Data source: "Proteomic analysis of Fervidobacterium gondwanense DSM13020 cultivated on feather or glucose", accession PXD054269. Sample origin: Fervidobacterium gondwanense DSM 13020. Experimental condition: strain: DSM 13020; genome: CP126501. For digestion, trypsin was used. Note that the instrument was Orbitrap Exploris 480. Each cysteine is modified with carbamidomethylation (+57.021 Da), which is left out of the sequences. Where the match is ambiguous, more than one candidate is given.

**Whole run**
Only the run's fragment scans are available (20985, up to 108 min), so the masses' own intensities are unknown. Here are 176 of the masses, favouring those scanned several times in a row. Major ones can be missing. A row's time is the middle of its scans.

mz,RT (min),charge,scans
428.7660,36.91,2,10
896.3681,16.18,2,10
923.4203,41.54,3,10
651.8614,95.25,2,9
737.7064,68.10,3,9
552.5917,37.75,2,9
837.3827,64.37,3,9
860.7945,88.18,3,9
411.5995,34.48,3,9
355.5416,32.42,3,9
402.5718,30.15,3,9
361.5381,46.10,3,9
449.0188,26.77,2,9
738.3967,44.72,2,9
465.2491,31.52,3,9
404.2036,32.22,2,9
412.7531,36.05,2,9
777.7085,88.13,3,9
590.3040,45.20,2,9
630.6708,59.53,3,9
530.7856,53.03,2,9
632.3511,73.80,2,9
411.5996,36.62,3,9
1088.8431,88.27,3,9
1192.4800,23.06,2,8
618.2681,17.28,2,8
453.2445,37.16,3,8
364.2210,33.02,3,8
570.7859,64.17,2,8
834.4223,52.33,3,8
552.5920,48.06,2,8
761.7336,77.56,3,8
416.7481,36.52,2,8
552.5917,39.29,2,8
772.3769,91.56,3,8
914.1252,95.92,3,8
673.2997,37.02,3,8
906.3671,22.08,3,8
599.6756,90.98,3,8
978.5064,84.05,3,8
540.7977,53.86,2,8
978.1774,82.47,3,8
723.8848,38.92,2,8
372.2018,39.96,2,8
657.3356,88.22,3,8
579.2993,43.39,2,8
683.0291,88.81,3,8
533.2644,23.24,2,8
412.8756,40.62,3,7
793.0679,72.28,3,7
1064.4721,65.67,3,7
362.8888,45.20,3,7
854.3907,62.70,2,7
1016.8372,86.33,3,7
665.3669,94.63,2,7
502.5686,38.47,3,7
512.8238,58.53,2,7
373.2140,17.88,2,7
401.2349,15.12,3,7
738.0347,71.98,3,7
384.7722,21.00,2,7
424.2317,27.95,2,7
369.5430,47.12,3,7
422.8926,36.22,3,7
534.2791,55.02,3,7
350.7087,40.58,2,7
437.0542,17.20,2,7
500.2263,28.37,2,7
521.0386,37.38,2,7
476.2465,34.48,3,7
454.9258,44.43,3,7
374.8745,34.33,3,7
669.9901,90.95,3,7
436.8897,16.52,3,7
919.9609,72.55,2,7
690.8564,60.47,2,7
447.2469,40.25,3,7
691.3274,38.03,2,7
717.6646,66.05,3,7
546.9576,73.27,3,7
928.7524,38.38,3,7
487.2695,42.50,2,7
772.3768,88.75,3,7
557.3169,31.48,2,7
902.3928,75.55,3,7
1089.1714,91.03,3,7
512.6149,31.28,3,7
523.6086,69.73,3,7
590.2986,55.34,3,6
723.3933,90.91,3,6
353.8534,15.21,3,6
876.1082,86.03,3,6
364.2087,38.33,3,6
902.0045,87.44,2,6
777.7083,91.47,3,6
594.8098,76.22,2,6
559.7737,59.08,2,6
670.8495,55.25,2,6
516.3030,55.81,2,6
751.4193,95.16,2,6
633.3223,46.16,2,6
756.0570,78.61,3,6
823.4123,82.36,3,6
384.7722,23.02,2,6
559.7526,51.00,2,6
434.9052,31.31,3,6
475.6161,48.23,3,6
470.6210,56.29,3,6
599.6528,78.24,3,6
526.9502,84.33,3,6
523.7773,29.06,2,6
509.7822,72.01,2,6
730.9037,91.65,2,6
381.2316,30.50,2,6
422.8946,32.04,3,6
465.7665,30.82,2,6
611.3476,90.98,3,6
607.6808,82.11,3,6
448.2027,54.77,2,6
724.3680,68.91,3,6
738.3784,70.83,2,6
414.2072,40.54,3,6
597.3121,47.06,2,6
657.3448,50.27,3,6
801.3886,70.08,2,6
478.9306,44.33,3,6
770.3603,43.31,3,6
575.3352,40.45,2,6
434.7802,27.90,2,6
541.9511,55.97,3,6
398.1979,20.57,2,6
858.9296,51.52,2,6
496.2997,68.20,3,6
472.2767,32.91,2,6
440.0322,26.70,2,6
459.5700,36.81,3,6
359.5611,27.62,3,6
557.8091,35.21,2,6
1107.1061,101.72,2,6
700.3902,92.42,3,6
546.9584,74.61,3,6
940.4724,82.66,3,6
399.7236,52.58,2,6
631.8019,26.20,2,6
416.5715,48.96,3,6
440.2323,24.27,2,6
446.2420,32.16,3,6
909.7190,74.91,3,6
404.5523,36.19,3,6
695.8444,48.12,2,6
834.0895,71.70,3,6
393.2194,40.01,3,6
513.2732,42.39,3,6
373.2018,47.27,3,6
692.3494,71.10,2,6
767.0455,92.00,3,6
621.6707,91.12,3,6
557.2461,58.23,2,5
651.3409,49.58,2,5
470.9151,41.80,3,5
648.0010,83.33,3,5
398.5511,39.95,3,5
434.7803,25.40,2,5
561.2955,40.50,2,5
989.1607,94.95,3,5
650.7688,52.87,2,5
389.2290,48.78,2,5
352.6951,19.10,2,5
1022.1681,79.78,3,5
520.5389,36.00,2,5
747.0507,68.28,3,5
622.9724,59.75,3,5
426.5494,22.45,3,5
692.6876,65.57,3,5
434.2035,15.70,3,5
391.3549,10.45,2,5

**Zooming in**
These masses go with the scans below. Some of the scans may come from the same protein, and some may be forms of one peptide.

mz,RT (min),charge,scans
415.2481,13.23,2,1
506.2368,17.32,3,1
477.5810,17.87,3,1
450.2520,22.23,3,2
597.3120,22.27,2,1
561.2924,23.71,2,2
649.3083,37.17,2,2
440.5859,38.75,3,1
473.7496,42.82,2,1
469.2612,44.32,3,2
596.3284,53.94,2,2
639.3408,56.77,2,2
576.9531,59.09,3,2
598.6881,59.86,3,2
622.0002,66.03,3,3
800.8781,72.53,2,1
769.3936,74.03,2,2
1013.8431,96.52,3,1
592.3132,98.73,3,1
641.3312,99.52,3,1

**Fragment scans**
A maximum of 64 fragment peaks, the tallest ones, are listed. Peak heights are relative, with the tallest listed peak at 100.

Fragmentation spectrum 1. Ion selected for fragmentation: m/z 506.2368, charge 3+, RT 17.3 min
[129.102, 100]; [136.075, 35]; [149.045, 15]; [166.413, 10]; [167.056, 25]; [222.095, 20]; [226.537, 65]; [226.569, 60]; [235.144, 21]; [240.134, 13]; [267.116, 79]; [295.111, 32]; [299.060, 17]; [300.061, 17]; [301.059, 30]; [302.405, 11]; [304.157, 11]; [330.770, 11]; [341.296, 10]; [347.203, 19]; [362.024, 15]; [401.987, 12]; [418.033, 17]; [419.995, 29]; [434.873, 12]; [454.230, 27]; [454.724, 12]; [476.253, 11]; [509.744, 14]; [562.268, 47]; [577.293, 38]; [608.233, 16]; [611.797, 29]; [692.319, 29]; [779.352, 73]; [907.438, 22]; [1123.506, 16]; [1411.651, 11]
Explained peaks: y3 +TAR (347.203) | y5 +TE (577.293) | y6 +D (692.319) | y7 +S (779.352) | y8 +K (907.438) | y8²⁺ (454.230) | y10 +SE (1123.506) | y10²⁺ (562.268) | y11²⁺ +V (611.797) | b2 +MY (295.111) | y9-H2O²⁺ (509.744) | a2 (267.116) | immonium Y (136.075)
Peptide matches: {"MYVSEKSDTETAR": "99%"}

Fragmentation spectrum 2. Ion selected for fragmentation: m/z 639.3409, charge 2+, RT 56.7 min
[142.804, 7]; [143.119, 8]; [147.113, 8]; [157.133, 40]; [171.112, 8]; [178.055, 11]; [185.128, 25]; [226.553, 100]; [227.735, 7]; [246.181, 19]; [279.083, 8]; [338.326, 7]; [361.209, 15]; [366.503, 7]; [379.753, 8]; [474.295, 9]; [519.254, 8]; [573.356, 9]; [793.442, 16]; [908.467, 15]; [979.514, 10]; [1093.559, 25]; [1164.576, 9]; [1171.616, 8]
Explained peaks: y1 +K (147.113) | y2 +V (246.181) | y3 +D (361.209) | y4 +L (474.295) | y5 +V (573.356) | y7 +GY (793.442) | y8 +D (908.467) | y9 +A (979.514) | y11 +GG (1093.559) | y12 +A (1164.576) | b2 +LA (185.128) | a2 (157.133)
Peptide matches: {"LAGGADGYVLDVK": "99%"}

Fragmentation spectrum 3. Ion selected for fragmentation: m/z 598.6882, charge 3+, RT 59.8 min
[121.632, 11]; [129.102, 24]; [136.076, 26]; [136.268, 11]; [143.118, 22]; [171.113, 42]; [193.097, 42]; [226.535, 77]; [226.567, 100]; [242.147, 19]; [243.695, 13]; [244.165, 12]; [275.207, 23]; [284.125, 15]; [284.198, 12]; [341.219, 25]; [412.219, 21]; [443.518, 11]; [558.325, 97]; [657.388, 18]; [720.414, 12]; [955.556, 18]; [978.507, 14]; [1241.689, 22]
Explained peaks: y2 +KK (275.207) | y5 +PAD (558.325) | y6 +V (657.388) | y9 +ANL (955.556) | y12 +GQT (1241.689) | y14²⁺ +VV (720.414) | b2 +IG (171.113) | b3 +I (284.198) | y1-H2O (129.102) | a2 (143.118) | int(PAD) (284.125) | int(GIAV) (341.219) | int(PADK) (412.219)
Peptide matches: {"IGIAVVGQTANLVPADKK": "90%"}

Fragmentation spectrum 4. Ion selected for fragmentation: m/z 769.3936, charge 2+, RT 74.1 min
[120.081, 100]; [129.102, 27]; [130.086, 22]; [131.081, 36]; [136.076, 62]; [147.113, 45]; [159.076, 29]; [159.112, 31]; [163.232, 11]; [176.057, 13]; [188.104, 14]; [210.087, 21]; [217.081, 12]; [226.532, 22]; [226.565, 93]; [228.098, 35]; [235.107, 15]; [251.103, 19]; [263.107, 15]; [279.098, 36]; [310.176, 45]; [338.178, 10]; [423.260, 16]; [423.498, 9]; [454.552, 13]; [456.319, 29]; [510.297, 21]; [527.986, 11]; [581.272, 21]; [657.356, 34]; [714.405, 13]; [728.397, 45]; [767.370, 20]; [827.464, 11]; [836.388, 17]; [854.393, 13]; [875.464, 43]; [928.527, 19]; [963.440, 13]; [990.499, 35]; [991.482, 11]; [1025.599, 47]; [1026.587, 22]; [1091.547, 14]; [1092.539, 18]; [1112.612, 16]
Explained peaks: y1 +K (147.113) | y4 +PIV (456.319) | y6 +EE (714.405) | y8 +TL (928.527) | y9 +P (1025.599) | y10 +S (1112.612) | b2 +YD (279.098) | y1-H2O (129.102) | y1-NH3 (130.086) | a2 (251.103) | immonium F (120.081) | immonium Y (136.076)
Peptide matches: {"YDFSPTLEEPIVK": "99%"}

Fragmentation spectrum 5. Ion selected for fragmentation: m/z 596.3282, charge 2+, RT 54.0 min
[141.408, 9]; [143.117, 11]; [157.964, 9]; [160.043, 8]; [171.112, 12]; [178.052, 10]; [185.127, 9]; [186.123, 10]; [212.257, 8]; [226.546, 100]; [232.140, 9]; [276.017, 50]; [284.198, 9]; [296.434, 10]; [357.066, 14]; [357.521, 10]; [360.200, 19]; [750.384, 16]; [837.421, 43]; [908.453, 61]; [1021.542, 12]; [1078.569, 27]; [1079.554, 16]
Explained peaks: y2 +GR (232.140) | y4 +GA (360.200) | y7 +NYL (750.384) | y8 +S (837.421) | y9 +A (908.453) | y10 +I (1021.542) | y11 +G (1078.569) | b2 +IG (171.112) | b3 +I (284.198) | a2 (143.117) | int(IA) (185.127)
Peptide matches: {"IGIASNYLGAGR": "99%"}

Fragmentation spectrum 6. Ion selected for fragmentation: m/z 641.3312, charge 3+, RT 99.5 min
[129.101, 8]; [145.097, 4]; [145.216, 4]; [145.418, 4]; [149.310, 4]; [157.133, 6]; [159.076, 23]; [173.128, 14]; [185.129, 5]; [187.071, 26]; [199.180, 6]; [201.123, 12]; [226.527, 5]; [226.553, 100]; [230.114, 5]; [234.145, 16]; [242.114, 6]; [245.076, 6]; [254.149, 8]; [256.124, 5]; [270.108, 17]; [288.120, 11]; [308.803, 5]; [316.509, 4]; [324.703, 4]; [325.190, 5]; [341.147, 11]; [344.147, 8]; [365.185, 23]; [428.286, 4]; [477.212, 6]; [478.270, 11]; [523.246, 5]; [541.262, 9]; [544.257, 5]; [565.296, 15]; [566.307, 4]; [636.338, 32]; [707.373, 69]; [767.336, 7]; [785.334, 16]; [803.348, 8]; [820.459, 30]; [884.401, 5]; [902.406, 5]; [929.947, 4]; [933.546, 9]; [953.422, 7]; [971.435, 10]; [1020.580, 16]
Explained peaks: y2 +SK (234.145) | y3 +M (365.185) | y4 +I (478.270) | y5 +S (565.296) | y6 +A (636.338) | y7 +A (707.373) | y8 +I (820.459) | y9 +L (933.546) | y10 +S (1020.580) | b2 +DA (187.071) | b3 +T (288.120) | b8 (803.348) | b9 +V (902.406) | y1-H2O (129.101) | b3-H2O (270.108) | b4-H2O (341.147) | b6-H2O (541.262) | b8-H2O (785.334) | b9-H2O (884.401) | b10-H2O (971.435) | a2 (159.076) | int(IA-CO) (157.133) | int(TV-CO) (173.128) | int(IA) (185.129) | int(TV) (201.123) | int(AAS) (230.114) | int(DE) (245.076) | int(VDE) (344.147)
Peptide matches: {"DATATVDEVSLIAASIMSK": "99%"}

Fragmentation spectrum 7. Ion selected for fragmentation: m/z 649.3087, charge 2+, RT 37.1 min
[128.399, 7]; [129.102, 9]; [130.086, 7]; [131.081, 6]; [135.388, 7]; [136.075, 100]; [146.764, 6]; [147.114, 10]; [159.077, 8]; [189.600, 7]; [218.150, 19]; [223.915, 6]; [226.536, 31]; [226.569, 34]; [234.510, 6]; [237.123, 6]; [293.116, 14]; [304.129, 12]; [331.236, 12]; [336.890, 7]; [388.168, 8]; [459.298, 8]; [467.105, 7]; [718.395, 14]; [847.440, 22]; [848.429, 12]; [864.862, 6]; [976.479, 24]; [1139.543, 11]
Explained peaks: y1 +K (147.114) | y2 +A (218.150) | y3 +L (331.236) | y4 +Q (459.298) | y6 +CV (718.395) | y7 +E (847.440) | y8 +E (976.479) | y9 +Y (1139.543) | b2 +GT (159.077) | y1-H2O (129.102) | y1-NH3 (130.086) | b3-H2O (304.129) | a2 (131.081) | int(YE) (293.116) | int(CVQ) (388.168) | immonium Y (136.075)
Peptide matches: {"GTYEECVQLAK": "99%"}

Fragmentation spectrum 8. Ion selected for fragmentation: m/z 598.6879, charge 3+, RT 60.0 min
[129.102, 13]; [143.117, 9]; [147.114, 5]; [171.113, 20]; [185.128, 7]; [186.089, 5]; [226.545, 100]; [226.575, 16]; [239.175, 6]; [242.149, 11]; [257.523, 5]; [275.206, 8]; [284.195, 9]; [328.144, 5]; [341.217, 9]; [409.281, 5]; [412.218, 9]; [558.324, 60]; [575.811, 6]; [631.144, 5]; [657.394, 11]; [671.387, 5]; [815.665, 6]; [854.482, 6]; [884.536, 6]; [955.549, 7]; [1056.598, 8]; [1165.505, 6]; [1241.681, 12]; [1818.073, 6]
Same precursor as scan 3 and at about the same time. The peaks in common include that scan's b2, b3, y2, y5, y6, y9 and y12.
Explained peaks: y1 +K (147.114) | y2 +K (275.206) | y5 +PAD (558.324) | y6 +V (657.394) | y8 +NL (884.536) | y9 +A (955.549) | y10 +T (1056.598) | y12 +GQ (1241.681) | b2 +IG (171.113) | b3 +I (284.195) | y1-H2O (129.102) | a2 (143.117) | int(IA) (185.128) | int(GIA) (242.149) | int(GIAV) (341.217) | int(PADK) (412.218)
Peptide matches: {"IGIAVVGQTANLVPADKK": "99%"}

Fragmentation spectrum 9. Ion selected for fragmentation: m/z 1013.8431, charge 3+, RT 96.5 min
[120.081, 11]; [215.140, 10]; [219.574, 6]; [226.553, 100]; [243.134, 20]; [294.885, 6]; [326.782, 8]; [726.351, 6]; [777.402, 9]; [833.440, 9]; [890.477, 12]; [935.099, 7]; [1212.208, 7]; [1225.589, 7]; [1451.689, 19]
Explained peaks: y7 (777.402) | y8 +I (890.477) | y11 +DGY (1225.589) | y13 +PE (1451.689) | y13²⁺ (726.351) | b2 +EI (243.134) | a2 (215.140) | immonium F (120.081)
Peptide matches: {"EILPMTDKIVEFTAPEDGYITAIDTEK": "60%", "another sequence or form": "40%"}

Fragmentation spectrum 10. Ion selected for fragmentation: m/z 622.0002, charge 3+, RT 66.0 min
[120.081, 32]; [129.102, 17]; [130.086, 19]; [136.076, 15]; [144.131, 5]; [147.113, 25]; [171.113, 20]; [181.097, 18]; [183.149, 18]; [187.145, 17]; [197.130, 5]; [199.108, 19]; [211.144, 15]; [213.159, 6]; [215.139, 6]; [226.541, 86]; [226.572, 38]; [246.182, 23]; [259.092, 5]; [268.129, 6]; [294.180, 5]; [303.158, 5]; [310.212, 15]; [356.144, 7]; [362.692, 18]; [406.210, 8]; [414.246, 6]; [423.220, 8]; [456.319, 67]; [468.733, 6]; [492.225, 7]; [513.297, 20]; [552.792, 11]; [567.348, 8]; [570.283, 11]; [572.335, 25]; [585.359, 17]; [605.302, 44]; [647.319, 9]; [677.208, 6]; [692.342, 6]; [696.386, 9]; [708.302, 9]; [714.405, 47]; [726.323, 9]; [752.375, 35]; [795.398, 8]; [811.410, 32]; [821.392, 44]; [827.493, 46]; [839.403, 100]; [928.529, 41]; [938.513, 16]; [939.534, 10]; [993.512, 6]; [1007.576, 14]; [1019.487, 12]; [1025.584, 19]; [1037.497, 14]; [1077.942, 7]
Against scan 4, this peptide measures about 326.21 Da heavier. Recurring here: scan 4's y1, y4, y6, y8 and y9. Moved by the same mass: scan 4's b2 to 605.302 (b5 here).
Explained peaks: y1 +K (147.113) | y2 +V (246.182) | y4 +PI (456.319) | y5 +E (585.359) | y6 +E (714.405) | y7 +L (827.493) | y7²⁺ (414.246) | y8 +T (928.529) | y9 +P (1025.584) | y9²⁺ (513.297) | b2 +IG (171.113) | b5 +RYD (605.302) | b5²⁺ (303.158) | b6 +F (752.375) | b7 +S (839.403) | b8²⁺ +P (468.733) | b9 +T (1037.497) | y1-H2O (129.102) | y1-NH3 (130.086) | y5-H2O (567.348) | y6-H2O (696.386) | y9-H2O (1007.576) | b7-H2O (821.392) | b9-H2O (1019.487) | a7 (811.410) | int(PT-H2O) (181.097) | int(PI-CO) (183.149) | int(TL-CO) (187.145) | int(TL-H2O) (197.130) | int(PT) (199.108) | int(PI) (211.144) | int(IV) (213.159) | int(TL) (215.139) | int(EE) (259.092) | int(PIV) (310.212) | int(EEP) (356.144) | immonium F (120.081) | immonium Y (136.076)
Peptide matches: {"IGRYDFSPTLEEPIVK": "99%"}

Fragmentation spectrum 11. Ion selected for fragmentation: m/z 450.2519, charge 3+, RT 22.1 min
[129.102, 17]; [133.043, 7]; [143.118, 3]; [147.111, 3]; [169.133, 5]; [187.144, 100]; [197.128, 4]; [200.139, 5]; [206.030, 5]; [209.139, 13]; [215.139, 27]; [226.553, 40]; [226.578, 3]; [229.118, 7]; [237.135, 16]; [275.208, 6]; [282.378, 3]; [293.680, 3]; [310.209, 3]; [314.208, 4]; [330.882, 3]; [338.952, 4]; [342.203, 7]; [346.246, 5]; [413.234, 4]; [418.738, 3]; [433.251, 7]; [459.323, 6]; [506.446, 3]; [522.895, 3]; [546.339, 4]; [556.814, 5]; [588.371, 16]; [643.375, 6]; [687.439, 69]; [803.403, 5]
Explained peaks: y1 +K (147.111) | y5²⁺ (293.680) | y6 +G (643.375) | y7 +C (803.403) | y10²⁺ +PVI (556.814) | b2 +HV (237.135) | b4 +PV (433.251) | b5 +I (546.339) | y1-H2O (129.102) | a2 (209.139) | immonium C(cam) (133.043)
Peptide matches: {"HVPVICGPDKVK": "90%"}

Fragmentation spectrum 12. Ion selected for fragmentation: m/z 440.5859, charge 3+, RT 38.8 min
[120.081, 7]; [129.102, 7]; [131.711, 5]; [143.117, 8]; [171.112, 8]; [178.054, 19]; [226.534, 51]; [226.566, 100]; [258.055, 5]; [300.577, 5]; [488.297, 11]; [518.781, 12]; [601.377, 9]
Explained peaks: y5 (488.297) | y6 +L (601.377) | y10²⁺ (518.781) | b2 +IG (171.112) | y1-H2O (129.102) | a2 (143.117)
Peptide matches: {"IGIASNYLGAGRK": "90%"}

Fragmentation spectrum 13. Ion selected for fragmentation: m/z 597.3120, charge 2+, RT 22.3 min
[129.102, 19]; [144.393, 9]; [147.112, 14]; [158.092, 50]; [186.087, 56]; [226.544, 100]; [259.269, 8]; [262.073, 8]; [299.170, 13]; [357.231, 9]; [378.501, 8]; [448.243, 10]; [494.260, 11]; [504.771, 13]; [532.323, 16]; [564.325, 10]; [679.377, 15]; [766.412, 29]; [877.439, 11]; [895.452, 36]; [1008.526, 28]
Explained peaks: y1 +K (147.112) | y4 +AFE (494.260) | y6 +GK (679.377) | y7 +S (766.412) | y8 +E (895.452) | y9 +L (1008.526) | y9²⁺ (504.771) | b2 +NA (186.087) | b3 +L (299.170) | y1-H2O (129.102) | y8-H2O (877.439) | a2 (158.092)
Peptide matches: {"NALESGKAFEK": "99%"}

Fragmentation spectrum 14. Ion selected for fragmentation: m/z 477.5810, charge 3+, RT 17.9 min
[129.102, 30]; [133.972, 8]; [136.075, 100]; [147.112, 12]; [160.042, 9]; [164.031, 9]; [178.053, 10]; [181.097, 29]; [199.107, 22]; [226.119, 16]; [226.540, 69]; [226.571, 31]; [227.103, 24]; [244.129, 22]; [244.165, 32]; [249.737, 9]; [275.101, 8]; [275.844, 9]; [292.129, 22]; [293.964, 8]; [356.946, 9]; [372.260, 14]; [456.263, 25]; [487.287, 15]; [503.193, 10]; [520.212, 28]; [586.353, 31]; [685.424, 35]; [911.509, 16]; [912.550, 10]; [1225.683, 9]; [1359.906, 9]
Explained peaks: y1 +K (147.112) | y2 +P (244.165) | y3 +K (372.260) | y4 +D (487.287) | y5 +V (586.353) | y6 +V (685.424) | y8²⁺ +PE (456.263) | b2 +YQ (292.129) | b5 +GGN (520.212) | y1-H2O (129.102) | b2-NH3 (275.101) | b5-NH3 (503.193) | int(PE-CO) (199.107) | int(PE) (227.103) | int(DK) (244.129) | immonium Y (136.075)
Peptide matches: {"YQGGNPEVVDKPK": "99%"}

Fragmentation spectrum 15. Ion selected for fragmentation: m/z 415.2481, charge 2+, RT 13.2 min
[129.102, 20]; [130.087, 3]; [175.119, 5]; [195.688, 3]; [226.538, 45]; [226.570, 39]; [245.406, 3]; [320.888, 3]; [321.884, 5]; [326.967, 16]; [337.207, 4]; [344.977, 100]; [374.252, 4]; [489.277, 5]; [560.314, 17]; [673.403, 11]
Explained peaks: none made
Peptide matches: no peptide assigned

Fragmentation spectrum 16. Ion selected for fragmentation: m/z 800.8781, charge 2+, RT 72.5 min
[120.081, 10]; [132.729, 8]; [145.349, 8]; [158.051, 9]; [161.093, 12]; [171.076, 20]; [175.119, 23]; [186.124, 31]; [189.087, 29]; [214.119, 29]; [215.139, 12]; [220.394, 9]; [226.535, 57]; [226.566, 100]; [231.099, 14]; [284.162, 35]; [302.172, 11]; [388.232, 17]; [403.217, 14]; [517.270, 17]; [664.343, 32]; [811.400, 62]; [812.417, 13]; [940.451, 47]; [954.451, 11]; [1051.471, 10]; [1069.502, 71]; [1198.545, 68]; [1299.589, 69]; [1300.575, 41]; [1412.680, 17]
Explained peaks: y1 +R (175.119) | y3 +NV (388.232) | y4 +E (517.270) | y5 +F (664.343) | y6 +F (811.400) | y7 +E (940.451) | y8 +E (1069.502) | y9 +E (1198.545) | y10 +T (1299.589) | y11 +L (1412.680) | b2 +TS (189.087) | b3 +L (302.172) | b4 +T (403.217) | y8-H2O (1051.471) | b2-H2O (171.076) | b3-H2O (284.162) | a2 (161.093) | int(NV-CO) (186.124) | int(NV) (214.119) | int(LT) (215.139) | int(TE) (231.099) | immonium F (120.081)
Peptide matches: {"TSLTEEEFFENVR": "99%"}

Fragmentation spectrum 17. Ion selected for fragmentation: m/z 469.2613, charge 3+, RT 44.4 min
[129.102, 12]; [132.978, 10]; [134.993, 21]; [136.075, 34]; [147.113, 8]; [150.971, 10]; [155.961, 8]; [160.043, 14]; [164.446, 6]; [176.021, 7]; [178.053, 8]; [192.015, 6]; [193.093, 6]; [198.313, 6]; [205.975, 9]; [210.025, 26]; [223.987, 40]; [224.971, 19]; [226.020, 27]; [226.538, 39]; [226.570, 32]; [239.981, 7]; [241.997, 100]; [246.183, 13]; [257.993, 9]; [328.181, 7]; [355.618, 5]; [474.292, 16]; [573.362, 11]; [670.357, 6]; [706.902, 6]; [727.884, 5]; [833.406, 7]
Against scan 2, this peptide measures about 128.09 Da heavier. Recurring here: that scan's y1, y2, y4 and y5.
Explained peaks: y1 +K (147.113) | y2 +V (246.183) | y4 +LD (474.292) | y5 +V (573.362) | b8 (670.357) | b9 +Y (833.406) | y1-H2O (129.102) | immonium Y (136.075)
Peptide matches: {"KLAGGADGYVLDVK": "90%"}

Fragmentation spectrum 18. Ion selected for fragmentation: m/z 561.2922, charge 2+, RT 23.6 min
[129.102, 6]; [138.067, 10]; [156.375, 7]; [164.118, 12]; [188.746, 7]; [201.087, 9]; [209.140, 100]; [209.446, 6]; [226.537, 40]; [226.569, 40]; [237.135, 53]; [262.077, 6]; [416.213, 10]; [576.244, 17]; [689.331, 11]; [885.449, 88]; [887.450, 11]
Against scan 11, the neutral mass is about 227.16 Da lighter. Shared peaks include scan 11's b2. Shifted by that mass: scan 11's y6 to 416.213 (y4 here), y7 to 576.244 (y5 here).
Explained peaks: y4 (416.213) | y5 +C (576.244) | y6 +I (689.331) | y8 +PV (885.449) | b2 +HV (237.135) | y1-H2O (129.102) | a2 (209.140)
Peptide matches: {"HVPVICGPDK": "90%"}

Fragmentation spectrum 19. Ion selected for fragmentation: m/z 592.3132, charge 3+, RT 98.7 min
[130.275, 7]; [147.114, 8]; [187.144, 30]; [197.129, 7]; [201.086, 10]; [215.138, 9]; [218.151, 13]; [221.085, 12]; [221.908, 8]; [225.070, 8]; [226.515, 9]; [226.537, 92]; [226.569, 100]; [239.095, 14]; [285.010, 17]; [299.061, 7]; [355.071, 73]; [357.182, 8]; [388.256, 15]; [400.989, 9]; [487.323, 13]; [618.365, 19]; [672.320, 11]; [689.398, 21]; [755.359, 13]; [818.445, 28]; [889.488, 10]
Explained peaks: y1 +K (147.114) | y2 +A (218.151) | y4 +GI (388.256) | y5 +V (487.323) | y6 +M (618.365) | y7 +A (689.398) | y8 +E (818.445) | y9 +A (889.488) | b2 +TI (215.138) | b2-H2O (197.129) | b7-H2O (755.359) | a2 (187.144)
Peptide matches: {"TIEQATELAEAMVGIAK": "99%"}

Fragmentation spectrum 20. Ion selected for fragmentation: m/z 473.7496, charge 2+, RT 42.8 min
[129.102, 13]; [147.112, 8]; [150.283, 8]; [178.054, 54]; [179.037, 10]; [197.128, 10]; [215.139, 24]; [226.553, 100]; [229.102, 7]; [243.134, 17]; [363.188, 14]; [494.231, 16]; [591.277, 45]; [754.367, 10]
Explained peaks: y1 +K (147.112) | y3 +TD (363.188) | y4 +M (494.231) | y5 +P (591.277) | b2 +EI (243.134) | y1-H2O (129.102) | a2 (215.139)
Peptide matches: {"EILPMTDK": "99%"}

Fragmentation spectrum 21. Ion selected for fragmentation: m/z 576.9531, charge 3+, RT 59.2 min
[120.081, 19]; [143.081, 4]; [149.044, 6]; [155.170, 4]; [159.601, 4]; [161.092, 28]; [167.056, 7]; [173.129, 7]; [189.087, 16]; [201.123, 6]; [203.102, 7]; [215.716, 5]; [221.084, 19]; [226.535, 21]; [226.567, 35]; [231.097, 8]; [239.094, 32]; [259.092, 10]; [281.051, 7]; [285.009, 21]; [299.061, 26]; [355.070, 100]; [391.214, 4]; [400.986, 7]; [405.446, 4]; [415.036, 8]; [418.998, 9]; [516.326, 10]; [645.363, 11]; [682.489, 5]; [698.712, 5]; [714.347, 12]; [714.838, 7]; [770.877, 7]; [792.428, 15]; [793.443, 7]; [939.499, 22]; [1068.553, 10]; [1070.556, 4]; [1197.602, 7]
Compared with scan 16, the neutral mass is about 128.10 Da heavier. Recurring here: that scan's b2. Moved by the same mass: that scan's y3 to 516.326 (y4 here), y4 to 645.363 (y5 here), y5 to 792.428 (y6 here), y6 to 939.499 (y7 here), y7 to 1068.553 (y8 here).
Explained peaks: y4 (516.326) | y5 +E (645.363) | y6 +F (792.428) | y7 +F (939.499) | y8 +E (1068.553) | y9 +E (1197.602) | y11²⁺ +TE (714.347) | y12²⁺ +L (770.877) | b2 +TS (189.087) | a2 (161.092) | immonium F (120.081)
Peptide matches: {"TSLTEEEFFENVRK": "99%"}

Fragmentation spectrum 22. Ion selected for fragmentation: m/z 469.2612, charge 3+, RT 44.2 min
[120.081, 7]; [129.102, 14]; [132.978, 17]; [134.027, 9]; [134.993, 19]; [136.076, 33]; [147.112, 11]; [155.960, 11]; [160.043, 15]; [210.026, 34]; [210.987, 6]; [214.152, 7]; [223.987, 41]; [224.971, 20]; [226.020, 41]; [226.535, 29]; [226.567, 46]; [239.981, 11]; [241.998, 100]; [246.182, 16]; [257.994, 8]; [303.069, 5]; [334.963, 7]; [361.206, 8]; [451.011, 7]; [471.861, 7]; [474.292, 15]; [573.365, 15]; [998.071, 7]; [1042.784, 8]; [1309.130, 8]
The same precursor as scan 17 and at about the same time. Shared peaks include that scan's y1, y2, y4 and y5.
Explained peaks: y1 +K (147.112) | y2 +V (246.182) | y3 +D (361.206) | y4 +L (474.292) | y5 +V (573.365) | y1-H2O (129.102) | immonium Y (136.076)
Peptide matches: {"KLAGGADGYVLDVK": "90%"}

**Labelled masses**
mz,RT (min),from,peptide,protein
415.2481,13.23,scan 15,unknown,-
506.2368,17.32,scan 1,MYVSEKSDTETAR,Pyrimidine-nucleoside phosphorylase (A0A1M7RU53)
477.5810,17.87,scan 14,YQGGNPEVVDKPK,Pyrimidine-nucleoside phosphorylase (A0A1M7RU53)
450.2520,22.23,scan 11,HVPVICGPDKVK,Superoxide reductase (A0A1M7SZK6)
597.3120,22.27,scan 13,NALESGKAFEK,Pyrimidine-nucleoside phosphorylase (A0A1M7RU53)
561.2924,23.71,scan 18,HVPVICGPDK,Superoxide reductase (A0A1M7SZK6)
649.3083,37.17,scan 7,GTYEECVQLAK,Pyrimidine-nucleoside phosphorylase (A0A1M7RU53)
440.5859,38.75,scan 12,IGIASNYLGAGRK,Pyrimidine-nucleoside phosphorylase (A0A1M7RU53)
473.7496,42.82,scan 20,EILPMTDK,Pyrimidine-nucleoside phosphorylase (A0A1M7RU53)
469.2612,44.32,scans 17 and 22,KLAGGADGYVLDVK,Pyrimidine-nucleoside phosphorylase (A0A1M7RU53)
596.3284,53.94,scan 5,IGIASNYLGAGR,Pyrimidine-nucleoside phosphorylase (A0A1M7RU53)
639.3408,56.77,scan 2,LAGGADGYVLDVK,Pyrimidine-nucleoside phosphorylase (A0A1M7RU53)
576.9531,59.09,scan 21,TSLTEEEFFENVRK,Pyrimidine-nucleoside phosphorylase (A0A1M7RU53)
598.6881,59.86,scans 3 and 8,IGIAVVGQTANLVPADKK,Pyrimidine-nucleoside phosphorylase (A0A1M7RU53)
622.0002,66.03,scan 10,IGRYDFSPTLEEPIVK,Superoxide reductase (A0A1M7SZK6)
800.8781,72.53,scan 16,TSLTEEEFFENVR,Pyrimidine-nucleoside phosphorylase (A0A1M7RU53)
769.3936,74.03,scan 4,YDFSPTLEEPIVK,Superoxide reductase (A0A1M7SZK6)
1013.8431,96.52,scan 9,EILPMTDKIVEFTAPEDGYITAIDTEK (uncertain),"Pyrimidine-nucleoside phosphorylase (A0A1M7RU53), if the peptide is right"
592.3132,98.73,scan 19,TIEQATELAEAMVGIAK,Pyrimidine-nucleoside phosphorylase (A0A1M7RU53)
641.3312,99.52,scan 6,DATATVDEVSLIAASIMSK,Pyrimidine-nucleoside phosphorylase (A0A1M7RU53)

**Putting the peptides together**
- Scans 1, 2, 3, 5, 6, 7, 8, 12, 13, 14, 16, 17, 19, 20, 21 and 22: 14 peptides of Pyrimidine-nucleoside phosphorylase (SAMN02745226_00145, A0A1M7RU53). These scans cover residues 132-163, 169-201, 210-226, 286-307, 314-334, 354-366 and 397-409 of its 434 residues. Scan 9 may belong here too.
- Scans 4, 10, 11 and 18: 4 peptides of Superoxide reductase (SAMN02745226_01394, A0A1M7SZK6). These scans cover residues 16-27 and 70-85 of its 118 residues.